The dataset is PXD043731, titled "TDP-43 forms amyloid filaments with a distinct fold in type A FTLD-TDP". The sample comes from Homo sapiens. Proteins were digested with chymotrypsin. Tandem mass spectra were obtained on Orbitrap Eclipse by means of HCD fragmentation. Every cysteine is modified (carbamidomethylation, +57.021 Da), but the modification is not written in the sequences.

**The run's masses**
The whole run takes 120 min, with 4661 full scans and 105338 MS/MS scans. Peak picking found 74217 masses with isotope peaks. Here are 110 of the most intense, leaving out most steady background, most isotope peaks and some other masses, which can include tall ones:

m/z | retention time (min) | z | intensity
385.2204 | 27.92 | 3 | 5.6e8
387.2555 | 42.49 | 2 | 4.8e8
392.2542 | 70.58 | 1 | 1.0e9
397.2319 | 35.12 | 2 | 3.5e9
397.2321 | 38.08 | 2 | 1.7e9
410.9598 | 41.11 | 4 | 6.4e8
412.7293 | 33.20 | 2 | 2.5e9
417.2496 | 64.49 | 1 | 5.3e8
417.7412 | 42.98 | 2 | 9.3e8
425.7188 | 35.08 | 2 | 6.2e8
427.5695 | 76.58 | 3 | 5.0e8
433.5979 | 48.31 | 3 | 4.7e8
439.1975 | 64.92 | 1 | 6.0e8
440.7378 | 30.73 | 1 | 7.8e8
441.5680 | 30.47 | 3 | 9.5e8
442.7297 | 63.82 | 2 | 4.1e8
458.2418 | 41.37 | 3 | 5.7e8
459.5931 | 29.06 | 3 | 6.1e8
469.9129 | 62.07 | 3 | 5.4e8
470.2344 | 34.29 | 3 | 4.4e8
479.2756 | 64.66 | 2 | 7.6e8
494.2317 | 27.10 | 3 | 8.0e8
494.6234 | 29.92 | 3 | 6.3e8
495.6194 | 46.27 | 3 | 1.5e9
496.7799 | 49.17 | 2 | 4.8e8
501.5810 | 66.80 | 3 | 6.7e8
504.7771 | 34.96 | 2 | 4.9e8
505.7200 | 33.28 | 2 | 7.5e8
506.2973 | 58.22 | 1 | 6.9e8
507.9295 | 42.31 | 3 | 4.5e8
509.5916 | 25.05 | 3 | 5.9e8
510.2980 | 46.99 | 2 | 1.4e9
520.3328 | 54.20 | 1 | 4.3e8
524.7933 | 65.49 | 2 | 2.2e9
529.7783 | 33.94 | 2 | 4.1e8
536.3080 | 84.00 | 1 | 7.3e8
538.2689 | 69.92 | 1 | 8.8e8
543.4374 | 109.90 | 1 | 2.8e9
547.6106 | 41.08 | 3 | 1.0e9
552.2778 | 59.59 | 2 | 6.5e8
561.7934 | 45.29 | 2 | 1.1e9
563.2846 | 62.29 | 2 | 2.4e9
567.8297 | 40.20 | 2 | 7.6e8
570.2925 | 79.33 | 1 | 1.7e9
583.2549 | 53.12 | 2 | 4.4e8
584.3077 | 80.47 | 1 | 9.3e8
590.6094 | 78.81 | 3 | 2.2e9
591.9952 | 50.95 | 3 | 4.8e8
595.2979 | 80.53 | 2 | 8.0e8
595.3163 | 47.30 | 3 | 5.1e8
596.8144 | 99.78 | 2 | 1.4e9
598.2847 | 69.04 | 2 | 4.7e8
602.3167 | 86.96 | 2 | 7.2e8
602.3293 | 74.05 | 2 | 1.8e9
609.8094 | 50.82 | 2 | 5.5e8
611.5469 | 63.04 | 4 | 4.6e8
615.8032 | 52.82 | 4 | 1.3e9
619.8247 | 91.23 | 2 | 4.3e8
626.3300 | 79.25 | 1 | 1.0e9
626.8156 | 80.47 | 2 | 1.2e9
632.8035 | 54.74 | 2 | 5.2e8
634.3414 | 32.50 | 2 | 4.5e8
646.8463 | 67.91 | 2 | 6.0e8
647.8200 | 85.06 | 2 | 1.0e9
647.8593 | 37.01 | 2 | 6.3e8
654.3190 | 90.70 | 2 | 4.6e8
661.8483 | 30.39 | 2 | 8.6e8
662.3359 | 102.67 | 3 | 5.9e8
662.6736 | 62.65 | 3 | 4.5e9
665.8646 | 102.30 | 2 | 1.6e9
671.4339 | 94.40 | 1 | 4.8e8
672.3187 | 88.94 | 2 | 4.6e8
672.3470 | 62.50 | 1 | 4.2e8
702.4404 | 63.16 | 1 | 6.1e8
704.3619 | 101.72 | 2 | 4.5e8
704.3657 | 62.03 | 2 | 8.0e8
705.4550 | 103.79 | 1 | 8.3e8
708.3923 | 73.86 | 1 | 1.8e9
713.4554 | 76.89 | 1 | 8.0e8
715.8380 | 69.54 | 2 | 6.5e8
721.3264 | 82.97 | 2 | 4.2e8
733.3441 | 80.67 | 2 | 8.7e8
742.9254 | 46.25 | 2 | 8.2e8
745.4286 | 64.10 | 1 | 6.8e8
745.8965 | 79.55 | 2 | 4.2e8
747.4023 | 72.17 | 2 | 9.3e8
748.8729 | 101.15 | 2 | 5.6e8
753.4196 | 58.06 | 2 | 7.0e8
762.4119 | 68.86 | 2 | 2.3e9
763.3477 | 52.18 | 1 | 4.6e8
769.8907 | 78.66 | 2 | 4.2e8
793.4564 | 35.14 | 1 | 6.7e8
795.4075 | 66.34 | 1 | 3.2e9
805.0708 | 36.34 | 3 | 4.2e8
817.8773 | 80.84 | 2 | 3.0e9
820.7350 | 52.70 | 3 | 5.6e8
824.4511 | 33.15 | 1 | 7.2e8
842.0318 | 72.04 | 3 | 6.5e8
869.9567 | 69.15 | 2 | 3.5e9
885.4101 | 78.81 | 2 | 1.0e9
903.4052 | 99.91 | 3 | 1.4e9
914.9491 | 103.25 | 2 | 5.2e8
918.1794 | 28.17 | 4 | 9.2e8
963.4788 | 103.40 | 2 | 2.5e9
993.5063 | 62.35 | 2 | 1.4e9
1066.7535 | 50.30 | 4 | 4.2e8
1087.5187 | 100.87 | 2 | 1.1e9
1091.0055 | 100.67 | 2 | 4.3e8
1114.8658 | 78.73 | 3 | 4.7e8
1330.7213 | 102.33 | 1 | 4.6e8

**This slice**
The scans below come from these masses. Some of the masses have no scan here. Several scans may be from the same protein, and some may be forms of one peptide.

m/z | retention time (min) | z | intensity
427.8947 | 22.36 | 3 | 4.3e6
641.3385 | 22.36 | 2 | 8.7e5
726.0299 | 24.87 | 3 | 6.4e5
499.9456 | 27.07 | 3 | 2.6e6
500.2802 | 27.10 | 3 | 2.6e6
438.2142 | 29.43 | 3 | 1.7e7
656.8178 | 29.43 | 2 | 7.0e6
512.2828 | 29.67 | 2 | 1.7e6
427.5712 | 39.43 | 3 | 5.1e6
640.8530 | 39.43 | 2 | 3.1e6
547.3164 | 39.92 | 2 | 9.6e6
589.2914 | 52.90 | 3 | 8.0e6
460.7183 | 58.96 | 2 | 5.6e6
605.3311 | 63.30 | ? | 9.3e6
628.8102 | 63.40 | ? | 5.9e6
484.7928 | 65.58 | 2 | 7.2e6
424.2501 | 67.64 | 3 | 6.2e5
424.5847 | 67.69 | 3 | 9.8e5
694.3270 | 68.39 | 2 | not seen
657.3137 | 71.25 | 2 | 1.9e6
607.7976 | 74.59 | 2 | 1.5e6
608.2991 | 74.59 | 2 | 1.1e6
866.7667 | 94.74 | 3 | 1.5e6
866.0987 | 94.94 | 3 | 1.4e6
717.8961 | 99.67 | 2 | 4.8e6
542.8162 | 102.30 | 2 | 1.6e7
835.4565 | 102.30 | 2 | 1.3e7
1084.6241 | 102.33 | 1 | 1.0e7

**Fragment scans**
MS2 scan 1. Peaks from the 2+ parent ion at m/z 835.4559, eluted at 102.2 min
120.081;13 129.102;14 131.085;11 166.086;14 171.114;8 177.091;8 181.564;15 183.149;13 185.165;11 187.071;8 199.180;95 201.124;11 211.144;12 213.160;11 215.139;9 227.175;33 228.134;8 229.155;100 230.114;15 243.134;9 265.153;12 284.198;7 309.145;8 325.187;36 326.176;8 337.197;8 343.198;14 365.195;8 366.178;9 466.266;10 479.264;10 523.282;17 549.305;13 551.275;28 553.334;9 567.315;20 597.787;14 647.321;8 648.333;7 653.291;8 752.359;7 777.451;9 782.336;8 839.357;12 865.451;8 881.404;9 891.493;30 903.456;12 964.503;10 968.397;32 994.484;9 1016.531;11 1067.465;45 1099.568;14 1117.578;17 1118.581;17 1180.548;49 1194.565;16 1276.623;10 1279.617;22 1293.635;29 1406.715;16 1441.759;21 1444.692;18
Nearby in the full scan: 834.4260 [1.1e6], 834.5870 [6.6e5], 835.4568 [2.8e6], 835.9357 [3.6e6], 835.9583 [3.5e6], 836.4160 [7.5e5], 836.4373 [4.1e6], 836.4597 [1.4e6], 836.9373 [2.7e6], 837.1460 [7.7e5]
Top hit: LGGHWPPTGITPLNPL, probability 99%
Protein: Cytochrome c oxidase subunit 3 (MT-CO3, P00414)
Peak labels:
229.155,y2
325.187,y3-H2O
551.275,b5
1441.759,b14
567.315,int. PPTGIT
1118.581,b11 13C
523.282,a5
1117.578,b11
343.198,y3
1099.568,b11-H2O
211.144,y2-H2O
903.456,b9
1016.531,b10
466.266,int. PPTGI
553.334,y5
228.134,b3
171.114,b2
365.195,b4
337.197,a4

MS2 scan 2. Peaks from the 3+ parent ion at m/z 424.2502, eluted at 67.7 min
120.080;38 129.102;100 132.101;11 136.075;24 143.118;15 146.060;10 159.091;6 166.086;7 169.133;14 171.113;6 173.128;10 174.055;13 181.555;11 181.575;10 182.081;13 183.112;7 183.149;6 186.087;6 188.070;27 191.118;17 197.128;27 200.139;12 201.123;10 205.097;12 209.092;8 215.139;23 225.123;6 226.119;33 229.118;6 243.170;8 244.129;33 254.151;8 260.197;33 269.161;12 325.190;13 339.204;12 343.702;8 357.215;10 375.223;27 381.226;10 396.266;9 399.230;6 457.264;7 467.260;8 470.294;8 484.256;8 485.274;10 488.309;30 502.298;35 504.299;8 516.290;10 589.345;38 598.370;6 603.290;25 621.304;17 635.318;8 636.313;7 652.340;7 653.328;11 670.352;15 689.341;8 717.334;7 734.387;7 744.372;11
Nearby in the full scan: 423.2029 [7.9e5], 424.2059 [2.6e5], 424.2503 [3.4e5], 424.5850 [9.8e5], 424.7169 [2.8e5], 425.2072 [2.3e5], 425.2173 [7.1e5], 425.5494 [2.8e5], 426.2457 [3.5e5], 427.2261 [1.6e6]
Top hit: KLNEQGLLDKL, probability 99%
Protein: Glutamate receptor 2 (GRIA2, P42262) (or a close relative)
Peak labels:
260.197,y2
488.309,y4
375.223,y3
670.352,b6
339.204,b3-NH3
132.101,y1
653.328,b6-NH3
485.274,b4
357.215,y3-H2O
470.294,y4-H2O
243.170,y2-NH3
467.260,b4-H2O
652.340,b6-H2O

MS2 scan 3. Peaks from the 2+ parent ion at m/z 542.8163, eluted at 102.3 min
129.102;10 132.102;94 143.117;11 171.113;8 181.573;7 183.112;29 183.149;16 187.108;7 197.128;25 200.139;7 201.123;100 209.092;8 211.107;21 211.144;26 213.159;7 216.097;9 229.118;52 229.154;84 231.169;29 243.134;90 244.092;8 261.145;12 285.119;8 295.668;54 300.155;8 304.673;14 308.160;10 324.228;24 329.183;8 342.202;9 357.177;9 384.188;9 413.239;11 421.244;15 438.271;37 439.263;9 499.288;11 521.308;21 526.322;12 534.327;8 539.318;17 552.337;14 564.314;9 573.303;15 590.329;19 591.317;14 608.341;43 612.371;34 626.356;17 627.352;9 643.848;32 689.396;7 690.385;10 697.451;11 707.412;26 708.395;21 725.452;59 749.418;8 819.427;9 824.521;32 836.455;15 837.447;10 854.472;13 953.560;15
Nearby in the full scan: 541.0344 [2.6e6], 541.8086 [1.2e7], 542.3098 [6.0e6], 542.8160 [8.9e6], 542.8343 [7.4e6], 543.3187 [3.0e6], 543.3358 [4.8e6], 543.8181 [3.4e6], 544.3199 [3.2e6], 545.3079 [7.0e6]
Top hit: EVPLLNTSVL, probability 99%
Protein: Cytochrome c oxidase subunit 3 (MT-CO3, P00414)
Peak labels:
201.123,a2
132.102,y1
229.118,b2
438.271,int. PLLN
231.169,y2
324.228,int. PLL
211.107,b2-H2O
539.318,int. PLLNT
836.455,b8-H2O
421.244,b4-H2O
552.337,b5
308.160,b3-H2O
534.327,b5-H2O
749.418,b7-H2O
329.183,int. LNT
213.159,y2-H2O

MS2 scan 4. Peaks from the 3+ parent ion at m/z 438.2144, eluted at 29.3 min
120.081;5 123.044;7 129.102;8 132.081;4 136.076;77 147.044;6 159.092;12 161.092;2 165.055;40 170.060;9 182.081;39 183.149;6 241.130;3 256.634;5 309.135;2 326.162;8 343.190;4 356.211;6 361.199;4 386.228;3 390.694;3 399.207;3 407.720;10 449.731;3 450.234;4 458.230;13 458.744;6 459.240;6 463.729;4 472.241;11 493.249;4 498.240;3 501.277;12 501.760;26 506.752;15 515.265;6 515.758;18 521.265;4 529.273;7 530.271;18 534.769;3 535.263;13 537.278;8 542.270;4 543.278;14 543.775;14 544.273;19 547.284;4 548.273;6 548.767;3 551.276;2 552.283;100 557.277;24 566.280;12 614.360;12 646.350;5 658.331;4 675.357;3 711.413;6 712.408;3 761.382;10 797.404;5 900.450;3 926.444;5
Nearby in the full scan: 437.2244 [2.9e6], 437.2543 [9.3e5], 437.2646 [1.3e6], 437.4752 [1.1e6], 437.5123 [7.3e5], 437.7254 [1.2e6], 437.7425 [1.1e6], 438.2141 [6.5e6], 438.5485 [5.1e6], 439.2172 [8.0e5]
Top hit: WRDVTRESTY, probability 99%
Protein: Cytochrome c oxidase subunit 3 (MT-CO3, P00414)
Peak labels:
136.076,immonium Y
182.081,y1
515.758,b8++
506.752,b8-H2O++
566.280,b9++
159.092,immonium W
472.241,b7++
407.720,b6++
326.162,b2-NH3
926.444,b7-NH3
797.404,b6-NH3
343.190,b2
658.331,b5
463.729,b7-NH3++
399.207,b6-NH3++

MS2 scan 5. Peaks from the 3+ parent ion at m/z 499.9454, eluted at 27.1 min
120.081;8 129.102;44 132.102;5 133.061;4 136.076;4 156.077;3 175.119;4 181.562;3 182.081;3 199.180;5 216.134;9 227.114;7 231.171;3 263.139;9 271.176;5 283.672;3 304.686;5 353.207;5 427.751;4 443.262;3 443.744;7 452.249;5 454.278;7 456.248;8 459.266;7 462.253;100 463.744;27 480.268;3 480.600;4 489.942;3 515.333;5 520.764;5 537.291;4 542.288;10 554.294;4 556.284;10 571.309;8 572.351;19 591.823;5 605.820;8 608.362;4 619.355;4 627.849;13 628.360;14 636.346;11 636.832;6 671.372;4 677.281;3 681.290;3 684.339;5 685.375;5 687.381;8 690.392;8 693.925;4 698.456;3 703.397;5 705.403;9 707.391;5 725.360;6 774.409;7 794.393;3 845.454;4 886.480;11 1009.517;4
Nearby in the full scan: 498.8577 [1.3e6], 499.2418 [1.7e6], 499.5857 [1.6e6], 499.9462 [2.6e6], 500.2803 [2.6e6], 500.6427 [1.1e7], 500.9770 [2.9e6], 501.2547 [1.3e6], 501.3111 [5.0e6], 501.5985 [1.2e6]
Top hit: SRPRGVASDGGAVRL, probability 99%
Protein: KN motif and ankyrin repeat domain-containing protein 3 (KANK3, Q6NY19)
Peak labels:
463.744,b9++
572.351,y6
627.849,y13++
556.284,b12++
605.820,b13++
687.381,y7
227.114,b2-NH3
774.409,y8
707.391,b7-NH3
132.102,y1
271.176,y2-NH3
515.333,y5
520.764,b11++
537.291,b5-NH3
845.454,y9
480.268,b4-NH3

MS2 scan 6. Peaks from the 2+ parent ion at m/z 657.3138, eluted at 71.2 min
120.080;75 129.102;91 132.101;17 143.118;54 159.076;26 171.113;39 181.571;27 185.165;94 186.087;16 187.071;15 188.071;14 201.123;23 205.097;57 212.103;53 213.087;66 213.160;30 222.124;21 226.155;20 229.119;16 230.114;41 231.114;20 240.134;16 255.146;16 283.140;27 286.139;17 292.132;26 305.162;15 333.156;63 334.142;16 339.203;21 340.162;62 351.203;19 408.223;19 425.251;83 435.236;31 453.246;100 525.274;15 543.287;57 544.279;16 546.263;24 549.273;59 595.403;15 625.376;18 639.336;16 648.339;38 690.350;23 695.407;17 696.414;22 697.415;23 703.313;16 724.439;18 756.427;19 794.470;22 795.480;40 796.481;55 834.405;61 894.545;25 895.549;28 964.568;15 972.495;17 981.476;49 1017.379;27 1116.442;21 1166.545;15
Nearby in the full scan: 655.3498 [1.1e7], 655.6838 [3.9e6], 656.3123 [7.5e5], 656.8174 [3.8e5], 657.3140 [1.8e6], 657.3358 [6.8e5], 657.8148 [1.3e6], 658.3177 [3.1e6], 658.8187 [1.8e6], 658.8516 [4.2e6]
Top hit: FGQFGEVKECL, probability 99%
Protein: RNA-binding protein Musashi homolog 1 (MSI1, O43347)
Peak labels:
120.080,immonium F
333.156,b3
834.405,y7
549.273,y4
205.097,b2
981.476,y8
648.339,y5
292.132,y2
546.263,y9-H2O++
286.139,int. GEV
132.101,y1
334.142,int. FGE
305.162,a3
1166.545,y10

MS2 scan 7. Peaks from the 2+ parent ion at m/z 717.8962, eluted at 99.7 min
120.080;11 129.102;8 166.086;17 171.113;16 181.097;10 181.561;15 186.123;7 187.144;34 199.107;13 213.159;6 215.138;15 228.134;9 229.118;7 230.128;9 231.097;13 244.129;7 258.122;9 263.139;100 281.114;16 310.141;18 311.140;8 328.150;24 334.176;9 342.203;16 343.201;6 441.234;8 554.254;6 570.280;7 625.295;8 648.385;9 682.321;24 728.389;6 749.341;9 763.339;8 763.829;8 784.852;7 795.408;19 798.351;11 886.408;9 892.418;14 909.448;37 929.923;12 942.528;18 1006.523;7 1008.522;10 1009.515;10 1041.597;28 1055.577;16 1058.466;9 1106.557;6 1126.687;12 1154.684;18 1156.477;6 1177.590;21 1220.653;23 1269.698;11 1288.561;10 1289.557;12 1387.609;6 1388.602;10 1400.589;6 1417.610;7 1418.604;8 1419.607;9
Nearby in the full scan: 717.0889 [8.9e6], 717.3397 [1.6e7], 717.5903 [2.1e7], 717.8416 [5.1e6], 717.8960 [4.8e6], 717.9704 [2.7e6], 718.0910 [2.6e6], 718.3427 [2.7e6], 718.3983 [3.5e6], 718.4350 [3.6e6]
Top hit: TITLVREEVIDF, probability 99%
Protein: Glutamate receptor 2 (GRIA2, P42262) (or a close relative)
Peak labels:
187.144,a2
1041.597,b9
1220.653,y10
1154.684,b10
942.528,b8
166.086,y1
281.114,y2
342.203,int. EVI
215.138,b2
1126.687,a10
1269.698,b11
120.080,immonium F
1006.523,y8

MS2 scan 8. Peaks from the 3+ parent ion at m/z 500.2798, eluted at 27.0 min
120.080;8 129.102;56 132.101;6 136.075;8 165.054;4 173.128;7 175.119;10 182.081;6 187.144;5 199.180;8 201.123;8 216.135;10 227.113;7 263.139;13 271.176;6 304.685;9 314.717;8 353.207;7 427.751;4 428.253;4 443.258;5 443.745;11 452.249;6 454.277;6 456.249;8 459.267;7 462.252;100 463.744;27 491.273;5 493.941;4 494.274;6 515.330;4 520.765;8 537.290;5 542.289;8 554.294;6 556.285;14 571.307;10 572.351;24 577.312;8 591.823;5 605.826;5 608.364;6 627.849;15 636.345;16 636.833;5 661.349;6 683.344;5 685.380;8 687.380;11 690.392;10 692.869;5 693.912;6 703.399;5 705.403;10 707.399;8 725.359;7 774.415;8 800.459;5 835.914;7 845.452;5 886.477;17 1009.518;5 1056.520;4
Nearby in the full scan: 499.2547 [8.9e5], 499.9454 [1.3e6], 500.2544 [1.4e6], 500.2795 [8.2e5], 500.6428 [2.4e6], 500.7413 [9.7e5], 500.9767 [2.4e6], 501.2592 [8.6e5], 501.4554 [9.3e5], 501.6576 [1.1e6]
Top hit: SRPRGVASDGGAVRL via the M+1 peak, probability 99%
Protein: KN motif and ankyrin repeat domain-containing protein 3 (KANK3, Q6NY19)
Peak labels:
463.744,b9++
572.351,y6
627.849,y13++
556.285,b12++
687.380,y7
774.415,y8
520.765,b11++
707.399,b7-NH3
227.113,b2-NH3
271.176,y2-NH3
494.274,precursor-NH3+++
132.101,y1
605.826,b13++
845.452,y9
537.290,b5-NH3
493.941,precursor-H2O+++
515.330,y5

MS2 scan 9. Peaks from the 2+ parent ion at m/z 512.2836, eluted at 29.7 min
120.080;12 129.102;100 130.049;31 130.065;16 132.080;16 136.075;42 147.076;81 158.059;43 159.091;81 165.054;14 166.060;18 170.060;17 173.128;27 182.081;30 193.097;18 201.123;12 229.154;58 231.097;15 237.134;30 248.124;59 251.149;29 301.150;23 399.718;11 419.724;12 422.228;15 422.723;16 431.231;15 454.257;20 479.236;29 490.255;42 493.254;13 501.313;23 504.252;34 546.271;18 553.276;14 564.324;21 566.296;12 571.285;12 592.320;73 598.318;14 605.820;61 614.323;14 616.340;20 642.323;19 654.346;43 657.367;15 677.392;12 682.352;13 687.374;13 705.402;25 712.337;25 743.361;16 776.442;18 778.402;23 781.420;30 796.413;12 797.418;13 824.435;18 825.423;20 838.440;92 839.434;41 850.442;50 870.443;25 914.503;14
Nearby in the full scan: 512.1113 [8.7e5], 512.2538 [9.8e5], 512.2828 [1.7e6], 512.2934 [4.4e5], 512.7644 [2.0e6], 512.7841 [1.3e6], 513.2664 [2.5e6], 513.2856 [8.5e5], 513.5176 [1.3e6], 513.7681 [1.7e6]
Top hit: VHAGNIIATQ, probability 99%
Protein: Large ribosomal subunit protein bL27m (MRPL27, Q9P0M9)
Peak labels:
147.076,y1
592.320,b6
248.124,y2
130.049,y1-NH3
237.134,b2
479.236,b5
705.402,b7
301.150,y3-H2O
564.324,a6
776.442,b8
231.097,y2-NH3

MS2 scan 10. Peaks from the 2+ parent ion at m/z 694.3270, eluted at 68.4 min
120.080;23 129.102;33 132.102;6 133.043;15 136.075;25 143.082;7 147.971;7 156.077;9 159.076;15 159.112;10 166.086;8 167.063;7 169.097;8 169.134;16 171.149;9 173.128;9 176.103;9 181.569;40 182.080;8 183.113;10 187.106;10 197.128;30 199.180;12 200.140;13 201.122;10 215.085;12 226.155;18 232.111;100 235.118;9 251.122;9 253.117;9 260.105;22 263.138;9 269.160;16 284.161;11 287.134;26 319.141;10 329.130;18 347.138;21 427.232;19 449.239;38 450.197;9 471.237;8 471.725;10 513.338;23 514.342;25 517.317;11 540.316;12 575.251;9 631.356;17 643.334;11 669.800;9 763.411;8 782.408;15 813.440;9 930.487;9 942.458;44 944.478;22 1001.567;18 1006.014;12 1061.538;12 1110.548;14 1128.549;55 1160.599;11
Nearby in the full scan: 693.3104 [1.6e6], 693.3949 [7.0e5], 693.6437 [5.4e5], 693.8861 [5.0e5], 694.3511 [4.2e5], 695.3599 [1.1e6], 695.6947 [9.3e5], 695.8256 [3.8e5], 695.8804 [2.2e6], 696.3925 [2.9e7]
Top hit: CVSVCNQIASHL, probability 99%
Protein: Choline/ethanolaminephosphotransferase 1 (CEPT1, Q9Y6K0)
Peak labels:
232.111,a2
1128.549,y10
942.458,y8
260.105,b2
347.138,b3
427.232,y4
329.130,b3-H2O
269.160,y2
133.043,a1
782.408,y7
1110.548,y10-H2O
540.316,y5
319.141,a3
471.725,y8++
132.102,y1

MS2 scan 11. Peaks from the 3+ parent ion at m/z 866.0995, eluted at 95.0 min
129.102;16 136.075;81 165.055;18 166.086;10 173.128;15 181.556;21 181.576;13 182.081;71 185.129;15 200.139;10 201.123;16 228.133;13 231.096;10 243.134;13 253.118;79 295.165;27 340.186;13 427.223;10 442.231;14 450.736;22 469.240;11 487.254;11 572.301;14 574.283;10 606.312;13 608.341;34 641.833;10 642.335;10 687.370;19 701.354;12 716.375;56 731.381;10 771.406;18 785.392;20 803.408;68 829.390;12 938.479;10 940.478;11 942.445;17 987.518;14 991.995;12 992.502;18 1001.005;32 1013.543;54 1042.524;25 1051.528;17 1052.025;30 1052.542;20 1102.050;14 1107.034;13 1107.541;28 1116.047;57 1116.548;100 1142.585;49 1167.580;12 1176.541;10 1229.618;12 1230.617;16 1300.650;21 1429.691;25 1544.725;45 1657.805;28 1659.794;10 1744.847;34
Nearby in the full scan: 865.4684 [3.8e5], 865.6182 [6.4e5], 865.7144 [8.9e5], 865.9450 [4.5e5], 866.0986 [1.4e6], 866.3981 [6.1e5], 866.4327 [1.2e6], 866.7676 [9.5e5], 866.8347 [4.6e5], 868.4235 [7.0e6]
Top hit: TVERMVSPIESAEDLSKQTEIAY, probability 99%
Protein: Glutamate receptor 2 (GRIA2, P42262)
Peak labels:
1116.548,b20++ 13C
136.075,immonium Y
253.118,y2
182.081,y1
803.408,b7
1116.047,b20++
716.375,b6
1013.543,b9
1142.585,b10
1544.725,b14
1744.847,b16
1001.005,b18++
1052.025,b19++ 13C
1657.805,b15
1107.541,b20-NH3++
1429.691,b13
1042.524,b19-H2O++
450.736,b8++
1300.650,b12
785.392,b7-H2O
992.502,b18-H2O++ 13C
1051.528,b19++
1230.617,b11 13C
201.123,b2
185.129,int. IA
173.128,a2
243.134,int. IE
606.312,b11-H2O++
340.186,int. PIE
1107.034,b20-H2O++
1229.618,b11
991.995,b18-H2O++
1167.580,y10
469.240,b4-NH3
642.335,b12-H2O++ 13C
231.096,int. TE
641.833,b12-H2O++

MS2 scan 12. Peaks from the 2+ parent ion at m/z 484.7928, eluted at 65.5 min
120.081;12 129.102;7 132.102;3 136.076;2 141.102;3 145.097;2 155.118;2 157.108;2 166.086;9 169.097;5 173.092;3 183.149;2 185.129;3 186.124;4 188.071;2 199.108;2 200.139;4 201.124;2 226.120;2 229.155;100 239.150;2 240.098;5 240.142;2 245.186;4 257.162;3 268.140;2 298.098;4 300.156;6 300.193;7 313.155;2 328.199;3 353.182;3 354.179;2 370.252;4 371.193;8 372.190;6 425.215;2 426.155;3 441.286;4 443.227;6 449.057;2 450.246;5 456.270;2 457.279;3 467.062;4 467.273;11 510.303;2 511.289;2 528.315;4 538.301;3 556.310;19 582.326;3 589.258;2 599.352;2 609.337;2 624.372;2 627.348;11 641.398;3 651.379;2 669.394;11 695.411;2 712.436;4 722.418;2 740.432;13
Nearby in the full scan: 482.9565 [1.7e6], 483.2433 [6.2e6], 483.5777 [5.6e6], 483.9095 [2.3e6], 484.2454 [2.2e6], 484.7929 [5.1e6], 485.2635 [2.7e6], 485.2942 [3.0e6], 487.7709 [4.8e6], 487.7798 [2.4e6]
Top hit: GKADIAIAPL, probability 95%
Protein: Glutamate receptor 2 (GRIA2, P42262)
Peak labels:
229.155,y2
556.310,b6
740.432,b8
669.394,b7
371.193,int. ADIA
300.193,y3
372.190,b4
300.156,int. ADI
169.097,b2-NH3
186.124,b2
528.315,a6
712.436,a8
200.139,int. KA
257.162,b3
538.301,b6-H2O
641.398,a7
132.102,y1
185.129,int. IA
354.179,b4-H2O
239.150,b3-H2O
651.379,b7-H2O
722.418,b8-H2O

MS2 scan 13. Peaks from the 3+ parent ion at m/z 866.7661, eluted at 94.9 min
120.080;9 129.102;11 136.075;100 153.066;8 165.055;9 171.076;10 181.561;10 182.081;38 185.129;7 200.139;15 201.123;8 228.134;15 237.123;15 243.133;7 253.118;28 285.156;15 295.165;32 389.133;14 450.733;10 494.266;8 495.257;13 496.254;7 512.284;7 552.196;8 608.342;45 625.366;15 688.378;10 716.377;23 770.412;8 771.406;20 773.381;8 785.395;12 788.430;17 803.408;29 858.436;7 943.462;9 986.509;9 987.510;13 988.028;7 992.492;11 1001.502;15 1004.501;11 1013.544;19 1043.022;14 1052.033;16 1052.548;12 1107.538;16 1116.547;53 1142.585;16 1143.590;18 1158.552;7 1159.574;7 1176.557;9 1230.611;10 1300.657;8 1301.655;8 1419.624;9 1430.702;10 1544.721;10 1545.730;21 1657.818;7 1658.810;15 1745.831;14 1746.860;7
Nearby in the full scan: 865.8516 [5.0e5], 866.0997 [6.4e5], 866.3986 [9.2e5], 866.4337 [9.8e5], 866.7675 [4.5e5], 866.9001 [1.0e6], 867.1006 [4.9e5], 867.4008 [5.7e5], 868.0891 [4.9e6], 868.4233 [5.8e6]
Top hit: TVERMVSPIESAEDLSKQTEIAY via the M+2 peak, probability 85%; or TVERMVSPIESAEDLSKQ[Deamidated]TEIAY via the M+1 peak, probability 15%
Protein: Glutamate receptor 2 (GRIA2, P42262)
Peak labels, assuming the first:
136.075,immonium Y
182.081,y1
803.408,b7
253.118,y2
716.377,b6
1545.730,b14 13C
1013.544,b9
1143.590,b10 13C
1107.538,b20-NH3++
1142.585,b10
1658.810,b15 13C
785.395,b7-H2O
992.492,b18-NH3++
1544.721,b14
450.733,b8++
688.378,a6
1301.655,b12 13C
1300.657,b12
201.123,b2
1657.818,b15

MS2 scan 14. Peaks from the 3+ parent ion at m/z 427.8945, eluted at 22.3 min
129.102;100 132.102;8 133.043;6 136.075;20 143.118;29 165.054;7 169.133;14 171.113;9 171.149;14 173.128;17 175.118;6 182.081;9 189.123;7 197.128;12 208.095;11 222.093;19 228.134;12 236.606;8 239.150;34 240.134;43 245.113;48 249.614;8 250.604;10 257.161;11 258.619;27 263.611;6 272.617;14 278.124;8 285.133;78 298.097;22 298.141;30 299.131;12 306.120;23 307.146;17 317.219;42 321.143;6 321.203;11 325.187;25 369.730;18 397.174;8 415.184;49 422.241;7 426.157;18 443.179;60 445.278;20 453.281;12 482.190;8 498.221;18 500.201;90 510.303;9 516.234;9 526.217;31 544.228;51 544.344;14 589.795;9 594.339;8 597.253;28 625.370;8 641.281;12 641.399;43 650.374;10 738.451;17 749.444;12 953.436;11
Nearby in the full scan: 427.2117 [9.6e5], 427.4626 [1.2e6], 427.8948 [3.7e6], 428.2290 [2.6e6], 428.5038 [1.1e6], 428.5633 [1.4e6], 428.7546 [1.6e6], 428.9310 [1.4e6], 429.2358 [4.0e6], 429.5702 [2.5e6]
Top hit: [Gln->pyro-Glu]-QGHHTPPVQKGL, probability 99%
Protein: Cytochrome c oxidase subunit 3 (MT-CO3, P00414)
Peak labels:
443.179,b4
544.228,b5
415.184,a4
641.399,y6
317.219,y3
526.217,b5-H2O
325.187,int. PVQ
306.120,b3
445.278,y4
222.093,b4++
426.157,b4-NH3
369.730,y7++
738.451,y7
272.617,b5++
544.344,y5
453.281,int. PVQK
641.281,b6
321.203,y6++
171.113,y2-H2O
516.234,a5
510.303,int. PVQKG
278.124,a3
132.102,y1
422.241,int. PPVQ
189.123,y2
263.611,b5-H2O++
321.143,b6++

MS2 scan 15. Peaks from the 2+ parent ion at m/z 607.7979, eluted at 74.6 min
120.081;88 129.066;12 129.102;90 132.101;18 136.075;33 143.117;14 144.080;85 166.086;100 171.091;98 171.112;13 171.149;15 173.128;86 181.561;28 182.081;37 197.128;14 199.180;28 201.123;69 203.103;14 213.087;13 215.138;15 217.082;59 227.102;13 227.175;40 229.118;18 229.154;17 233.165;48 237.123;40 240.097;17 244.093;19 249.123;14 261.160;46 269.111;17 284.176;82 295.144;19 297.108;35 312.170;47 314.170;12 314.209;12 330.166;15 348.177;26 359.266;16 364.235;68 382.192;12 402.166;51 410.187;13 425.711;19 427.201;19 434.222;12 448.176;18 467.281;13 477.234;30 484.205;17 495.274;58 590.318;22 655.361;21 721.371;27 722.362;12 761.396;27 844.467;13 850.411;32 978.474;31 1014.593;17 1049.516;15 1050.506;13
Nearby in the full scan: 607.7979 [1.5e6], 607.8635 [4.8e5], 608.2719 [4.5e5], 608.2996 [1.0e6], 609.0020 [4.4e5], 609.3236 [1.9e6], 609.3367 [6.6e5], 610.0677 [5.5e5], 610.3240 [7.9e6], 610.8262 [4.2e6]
Top hit: LLHMPEEQAF, probability 99%
Protein: Rab GTPase-activating protein 1 (RABGAP1, Q9Y3P9) (or a close relative)
Peak labels:
166.086,y1
120.081,immonium F
364.235,b3
495.274,b4
227.175,b2
237.123,y2
850.411,b7
978.474,b8
199.180,a2
721.371,b6
425.711,b7++
484.205,int. PEEQ
1049.516,b9
467.281,a4
382.192,int. LHM

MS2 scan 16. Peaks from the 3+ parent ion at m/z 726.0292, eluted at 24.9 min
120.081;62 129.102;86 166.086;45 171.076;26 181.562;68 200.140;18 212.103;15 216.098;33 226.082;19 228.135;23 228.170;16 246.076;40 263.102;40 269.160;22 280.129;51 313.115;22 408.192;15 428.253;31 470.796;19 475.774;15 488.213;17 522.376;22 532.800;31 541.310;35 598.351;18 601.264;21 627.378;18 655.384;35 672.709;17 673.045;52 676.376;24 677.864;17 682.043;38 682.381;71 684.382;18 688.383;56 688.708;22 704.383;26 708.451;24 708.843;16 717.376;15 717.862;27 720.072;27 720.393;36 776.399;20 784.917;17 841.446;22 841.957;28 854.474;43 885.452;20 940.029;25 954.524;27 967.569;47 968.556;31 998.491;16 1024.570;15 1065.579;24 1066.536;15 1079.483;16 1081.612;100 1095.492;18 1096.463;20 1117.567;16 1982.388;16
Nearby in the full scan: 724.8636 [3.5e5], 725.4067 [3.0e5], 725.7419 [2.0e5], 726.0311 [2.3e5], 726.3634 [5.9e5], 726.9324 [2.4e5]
Top hit: KVAKNAQNINPSSSQNSQNF, probability 90%
Protein: Glutamate receptor 2 (GRIA2, P42262)
Peak labels:
1081.612,b10
120.081,immonium F
280.129,y2
967.569,b9
166.086,y1
854.474,b8
263.102,y2-NH3
720.393,b14++
541.310,b10++
532.800,b10-NH3++
841.446,b16++
228.170,b2
408.192,y3
475.774,b9-NH3++

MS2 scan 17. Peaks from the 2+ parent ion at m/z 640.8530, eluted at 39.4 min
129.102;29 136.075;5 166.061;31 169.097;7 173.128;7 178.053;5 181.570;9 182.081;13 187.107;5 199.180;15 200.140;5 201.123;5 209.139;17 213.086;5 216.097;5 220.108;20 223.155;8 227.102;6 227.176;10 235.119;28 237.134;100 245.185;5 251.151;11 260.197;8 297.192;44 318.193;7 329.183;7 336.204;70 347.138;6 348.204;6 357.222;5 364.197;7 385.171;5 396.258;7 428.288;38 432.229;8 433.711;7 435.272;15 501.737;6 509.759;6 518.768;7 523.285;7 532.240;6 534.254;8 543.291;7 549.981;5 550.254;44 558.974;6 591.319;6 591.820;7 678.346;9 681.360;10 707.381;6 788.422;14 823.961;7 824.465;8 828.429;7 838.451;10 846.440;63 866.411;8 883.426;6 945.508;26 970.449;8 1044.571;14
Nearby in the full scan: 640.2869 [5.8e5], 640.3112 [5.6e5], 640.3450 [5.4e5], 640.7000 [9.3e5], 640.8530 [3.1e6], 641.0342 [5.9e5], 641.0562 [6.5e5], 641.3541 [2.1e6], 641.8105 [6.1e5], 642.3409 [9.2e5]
Top hit: VHVVPAKPEGTF, probability 99%
Protein: Large ribosomal subunit protein bL27m (MRPL27, Q9P0M9)
Peak labels:
237.134,b2
336.204,b3
846.440,y8
297.192,int. PAK
550.254,y5
945.508,y9
209.139,a2
435.272,b4
1044.571,y10
678.346,y6
591.820,y11++ 13C
828.429,y8-H2O
318.193,b3-H2O
169.097,int. PA
523.285,int. PAKPE
532.240,y5-H2O
591.319,y11++
227.102,int. PE
385.171,int. PEGT
200.140,int. AK
357.222,b7-H2O++

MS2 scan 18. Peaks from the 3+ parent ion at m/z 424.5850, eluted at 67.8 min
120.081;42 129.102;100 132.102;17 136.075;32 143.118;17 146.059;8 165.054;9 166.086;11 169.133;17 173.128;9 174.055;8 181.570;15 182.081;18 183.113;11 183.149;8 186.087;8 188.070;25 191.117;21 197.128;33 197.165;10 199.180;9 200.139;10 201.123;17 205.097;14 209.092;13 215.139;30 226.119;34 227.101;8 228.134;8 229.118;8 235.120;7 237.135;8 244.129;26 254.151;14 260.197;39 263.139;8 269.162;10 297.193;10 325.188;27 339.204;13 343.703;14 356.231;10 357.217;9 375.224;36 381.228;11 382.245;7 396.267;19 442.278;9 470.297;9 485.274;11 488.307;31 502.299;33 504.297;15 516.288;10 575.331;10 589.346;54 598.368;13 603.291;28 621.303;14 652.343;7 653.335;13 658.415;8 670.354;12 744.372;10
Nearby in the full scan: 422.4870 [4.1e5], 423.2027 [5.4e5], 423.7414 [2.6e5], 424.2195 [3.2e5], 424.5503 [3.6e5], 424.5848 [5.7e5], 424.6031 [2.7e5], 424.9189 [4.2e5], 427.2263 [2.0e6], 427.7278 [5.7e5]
Top hit: KLNEQGLLDKL via the M+1 peak, probability 99%
Protein: Glutamate receptor 2 (GRIA2, P42262) (or a close relative)
Peak labels:
260.197,y2
375.224,y3
488.307,y4
132.102,y1
653.335,b6-NH3
339.204,b3-NH3
670.354,b6
485.274,b4
356.231,b3
357.217,y3-H2O
470.297,y4-H2O
658.415,y6
652.343,b6-H2O

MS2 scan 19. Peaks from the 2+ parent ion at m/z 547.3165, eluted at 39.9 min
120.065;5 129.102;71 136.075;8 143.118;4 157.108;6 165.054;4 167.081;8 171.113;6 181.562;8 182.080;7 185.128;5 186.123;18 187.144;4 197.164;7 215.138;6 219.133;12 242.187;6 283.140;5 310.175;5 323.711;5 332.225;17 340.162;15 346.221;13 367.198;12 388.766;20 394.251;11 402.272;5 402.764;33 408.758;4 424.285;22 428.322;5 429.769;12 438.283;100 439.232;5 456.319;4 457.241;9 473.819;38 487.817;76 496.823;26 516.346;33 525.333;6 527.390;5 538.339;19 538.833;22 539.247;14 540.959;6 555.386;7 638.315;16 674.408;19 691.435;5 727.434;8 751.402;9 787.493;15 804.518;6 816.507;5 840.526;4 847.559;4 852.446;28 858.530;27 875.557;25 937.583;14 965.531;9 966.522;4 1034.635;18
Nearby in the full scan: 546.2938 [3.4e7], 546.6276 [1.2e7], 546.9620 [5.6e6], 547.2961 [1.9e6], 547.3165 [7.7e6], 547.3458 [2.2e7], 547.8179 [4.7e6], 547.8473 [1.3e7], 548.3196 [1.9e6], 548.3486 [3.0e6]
Top hit: KLTIVGDGKY, probability 90%
Protein: Glutamate receptor 2 (GRIA2, P42262)
Peak labels:
852.446,y8
638.315,y6
539.247,y5
367.198,y3
965.531,y9
751.402,y7
727.434,b7
136.075,immonium Y
182.080,y1
555.386,b5
242.187,b2
310.175,y2
428.322,a4
527.390,a5
456.319,b4

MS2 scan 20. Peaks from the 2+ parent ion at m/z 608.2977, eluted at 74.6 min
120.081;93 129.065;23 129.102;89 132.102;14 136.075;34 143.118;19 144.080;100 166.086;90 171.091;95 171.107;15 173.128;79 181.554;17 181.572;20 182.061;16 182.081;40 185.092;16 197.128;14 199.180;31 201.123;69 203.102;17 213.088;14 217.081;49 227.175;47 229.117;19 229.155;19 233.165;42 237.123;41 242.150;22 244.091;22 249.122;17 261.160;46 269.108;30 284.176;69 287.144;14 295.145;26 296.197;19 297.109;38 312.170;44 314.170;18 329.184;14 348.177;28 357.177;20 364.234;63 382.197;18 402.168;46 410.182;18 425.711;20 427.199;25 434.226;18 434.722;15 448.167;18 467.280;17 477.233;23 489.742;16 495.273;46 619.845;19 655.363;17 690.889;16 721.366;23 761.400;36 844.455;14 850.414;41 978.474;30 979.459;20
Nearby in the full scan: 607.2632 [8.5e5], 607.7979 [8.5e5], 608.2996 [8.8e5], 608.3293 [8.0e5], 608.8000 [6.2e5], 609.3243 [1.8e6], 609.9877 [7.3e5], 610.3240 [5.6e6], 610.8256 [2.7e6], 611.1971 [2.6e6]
Top hit: LLHMPEEQAF via the M+1 peak, probability 99%
Protein: Rab GTPase-activating protein 1 (RABGAP1, Q9Y3P9) (or a close relative)
Peak labels:
120.081,immonium F
166.086,y1
364.234,b3
227.175,b2
495.273,b4
237.123,y2
850.414,b7
199.180,a2
978.474,b8
721.366,b6
425.711,b7++
467.280,a4
489.742,b8++

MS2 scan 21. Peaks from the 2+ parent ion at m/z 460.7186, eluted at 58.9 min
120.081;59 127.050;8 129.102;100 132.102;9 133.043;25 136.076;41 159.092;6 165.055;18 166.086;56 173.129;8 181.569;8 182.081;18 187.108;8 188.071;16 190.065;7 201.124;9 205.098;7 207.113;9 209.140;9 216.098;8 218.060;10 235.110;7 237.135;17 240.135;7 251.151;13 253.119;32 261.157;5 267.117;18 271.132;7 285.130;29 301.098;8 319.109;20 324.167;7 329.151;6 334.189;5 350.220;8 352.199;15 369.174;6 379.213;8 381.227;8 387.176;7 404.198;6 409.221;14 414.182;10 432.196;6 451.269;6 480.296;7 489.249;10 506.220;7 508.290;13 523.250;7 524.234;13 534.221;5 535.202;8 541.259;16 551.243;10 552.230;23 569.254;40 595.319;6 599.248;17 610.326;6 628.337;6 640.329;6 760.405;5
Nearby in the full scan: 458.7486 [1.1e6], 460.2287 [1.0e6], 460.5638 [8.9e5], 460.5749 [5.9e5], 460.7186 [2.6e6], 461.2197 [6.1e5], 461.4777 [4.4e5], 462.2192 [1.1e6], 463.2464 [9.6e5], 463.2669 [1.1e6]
Top hit: CGTLHVSF, probability 99%
Protein: Glutamate receptor 2 (GRIA2, P42262)
Peak labels:
120.081,immonium F
166.086,y1
569.254,b5
253.119,y2
285.130,b5++
133.043,a1
319.109,b3
541.259,a5
352.199,y6++
409.221,int. GTLH
414.182,b4-H2O
551.243,b5-H2O
489.249,y4
218.060,b2
350.220,int. LHV
301.098,b3-H2O
235.110,y2-H2O
324.167,int. HVS
190.065,a2
451.269,int. TLHV
432.196,b4
369.174,b7-H2O++
404.198,a4
760.405,y7

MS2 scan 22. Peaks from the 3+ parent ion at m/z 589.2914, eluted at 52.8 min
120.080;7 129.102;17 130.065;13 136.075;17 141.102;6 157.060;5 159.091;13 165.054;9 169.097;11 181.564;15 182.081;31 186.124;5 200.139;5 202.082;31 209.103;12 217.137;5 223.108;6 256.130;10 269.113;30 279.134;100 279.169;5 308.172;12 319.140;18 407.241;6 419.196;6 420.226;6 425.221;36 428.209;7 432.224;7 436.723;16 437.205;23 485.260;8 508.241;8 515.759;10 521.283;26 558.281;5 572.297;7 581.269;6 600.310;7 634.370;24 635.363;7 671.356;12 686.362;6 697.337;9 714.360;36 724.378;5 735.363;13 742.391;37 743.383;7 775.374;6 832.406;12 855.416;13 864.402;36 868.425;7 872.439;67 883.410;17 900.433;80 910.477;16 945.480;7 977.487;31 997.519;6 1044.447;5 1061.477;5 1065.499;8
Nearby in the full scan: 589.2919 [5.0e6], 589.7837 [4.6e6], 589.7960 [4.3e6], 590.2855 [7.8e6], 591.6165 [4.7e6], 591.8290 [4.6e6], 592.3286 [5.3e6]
Top hit: AHVVNLADGNGNTALHY, probability 99%
Protein: KN motif and ankyrin repeat domain-containing protein 3 (KANK3, Q6NY19)
Peak labels:
182.081,y1
521.283,b5
634.370,b6
319.140,y2
136.075,immonium Y
308.172,b3
209.103,b2
515.759,b11-H2O++
432.224,y3
407.241,b4
775.374,y7
1061.477,y10
1044.447,y10-NH3
724.378,b15++
Looks chimeric with: LGKEGWAPASY (2+), giving y2 269.113, y4 437.205, y5 508.241, b6 671.356, b7 742.391, b9 910.477, y10 1065.499

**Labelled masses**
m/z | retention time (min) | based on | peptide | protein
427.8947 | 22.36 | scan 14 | [Gln->pyro-Glu]-QGHHTPPVQKGL | MT-CO3
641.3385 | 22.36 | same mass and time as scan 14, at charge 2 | [Gln->pyro-Glu]-QGHHTPPVQKGL | MT-CO3
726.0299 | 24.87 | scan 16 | KVAKNAQNINPSSSQNSQNF | GRIA2
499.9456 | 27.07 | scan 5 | SRPRGVASDGGAVRL | KANK3
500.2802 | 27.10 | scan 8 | SRPRGVASDGGAVRL via the M+1 peak | KANK3
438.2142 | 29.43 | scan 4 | WRDVTRESTY | MT-CO3
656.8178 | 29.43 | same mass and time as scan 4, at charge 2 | WRDVTRESTY | MT-CO3
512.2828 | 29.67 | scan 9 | VHAGNIIATQ | MRPL27
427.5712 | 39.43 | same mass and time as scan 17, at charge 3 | VHVVPAKPEGTF | MRPL27
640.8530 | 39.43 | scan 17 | VHVVPAKPEGTF | MRPL27
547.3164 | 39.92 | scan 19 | KLTIVGDGKY | GRIA2
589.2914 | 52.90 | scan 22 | AHVVNLADGNGNTALHY | KANK3
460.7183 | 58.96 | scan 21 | CGTLHVSF | GRIA2
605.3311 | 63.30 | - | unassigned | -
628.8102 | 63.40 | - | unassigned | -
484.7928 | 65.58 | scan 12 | GKADIAIAPL | GRIA2
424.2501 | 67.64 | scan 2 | KLNEQGLLDKL | GRIA2 (or a close relative)
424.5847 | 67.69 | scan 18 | KLNEQGLLDKL via the M+1 peak | GRIA2 (or a close relative)
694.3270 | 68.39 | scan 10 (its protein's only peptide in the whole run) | CVSVCNQIASHL | CEPT1 (rests on one peptide)
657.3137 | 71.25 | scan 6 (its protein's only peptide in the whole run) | FGQFGEVKECL | MSI1 (rests on one peptide)
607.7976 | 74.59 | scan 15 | LLHMPEEQAF | RABGAP1 (or a close relative)
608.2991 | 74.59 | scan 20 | LLHMPEEQAF via the M+1 peak | RABGAP1 (or a close relative)
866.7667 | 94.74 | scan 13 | TVERMVSPIESAEDLSKQTEIAY via the M+2 peak | GRIA2
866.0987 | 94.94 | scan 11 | TVERMVSPIESAEDLSKQTEIAY | GRIA2
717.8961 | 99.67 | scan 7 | TITLVREEVIDF | GRIA2 (or a close relative)
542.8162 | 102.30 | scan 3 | EVPLLNTSVL | MT-CO3
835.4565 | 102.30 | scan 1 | LGGHWPPTGITPLNPL | MT-CO3
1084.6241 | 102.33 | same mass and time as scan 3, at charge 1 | EVPLLNTSVL | MT-CO3

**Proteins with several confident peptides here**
- Scans 1, 3, 4 and 14: 4 peptides of Cytochrome c oxidase subunit 3 (MT-CO3, P00414). These scans cover residues 58-79 and 112-137 of its 261 residues.
- Scans 2, 7, 11, 12, 13, 16, 18, 19 and 21: 7 peptides of Glutamate receptor 2 (GRIA2, P42262). These scans cover residues 104-111, 462-471, 491-512, 646-668, 773-783 and 847-866 of its 883 residues. 2 of the peptides could also come from a close relative.
- Scans 5, 8 and 22: 2 peptides of KN motif and ankyrin repeat domain-containing protein 3 (KANK3, Q6NY19). These scans cover residues 564-578 and 613-629 of its 821 residues.
- Scans 9 and 17: 2 peptides of Large ribosomal subunit protein bL27m (MRPL27, Q9P0M9). These scans cover residues 61-70 and 131-142 of its 148 residues.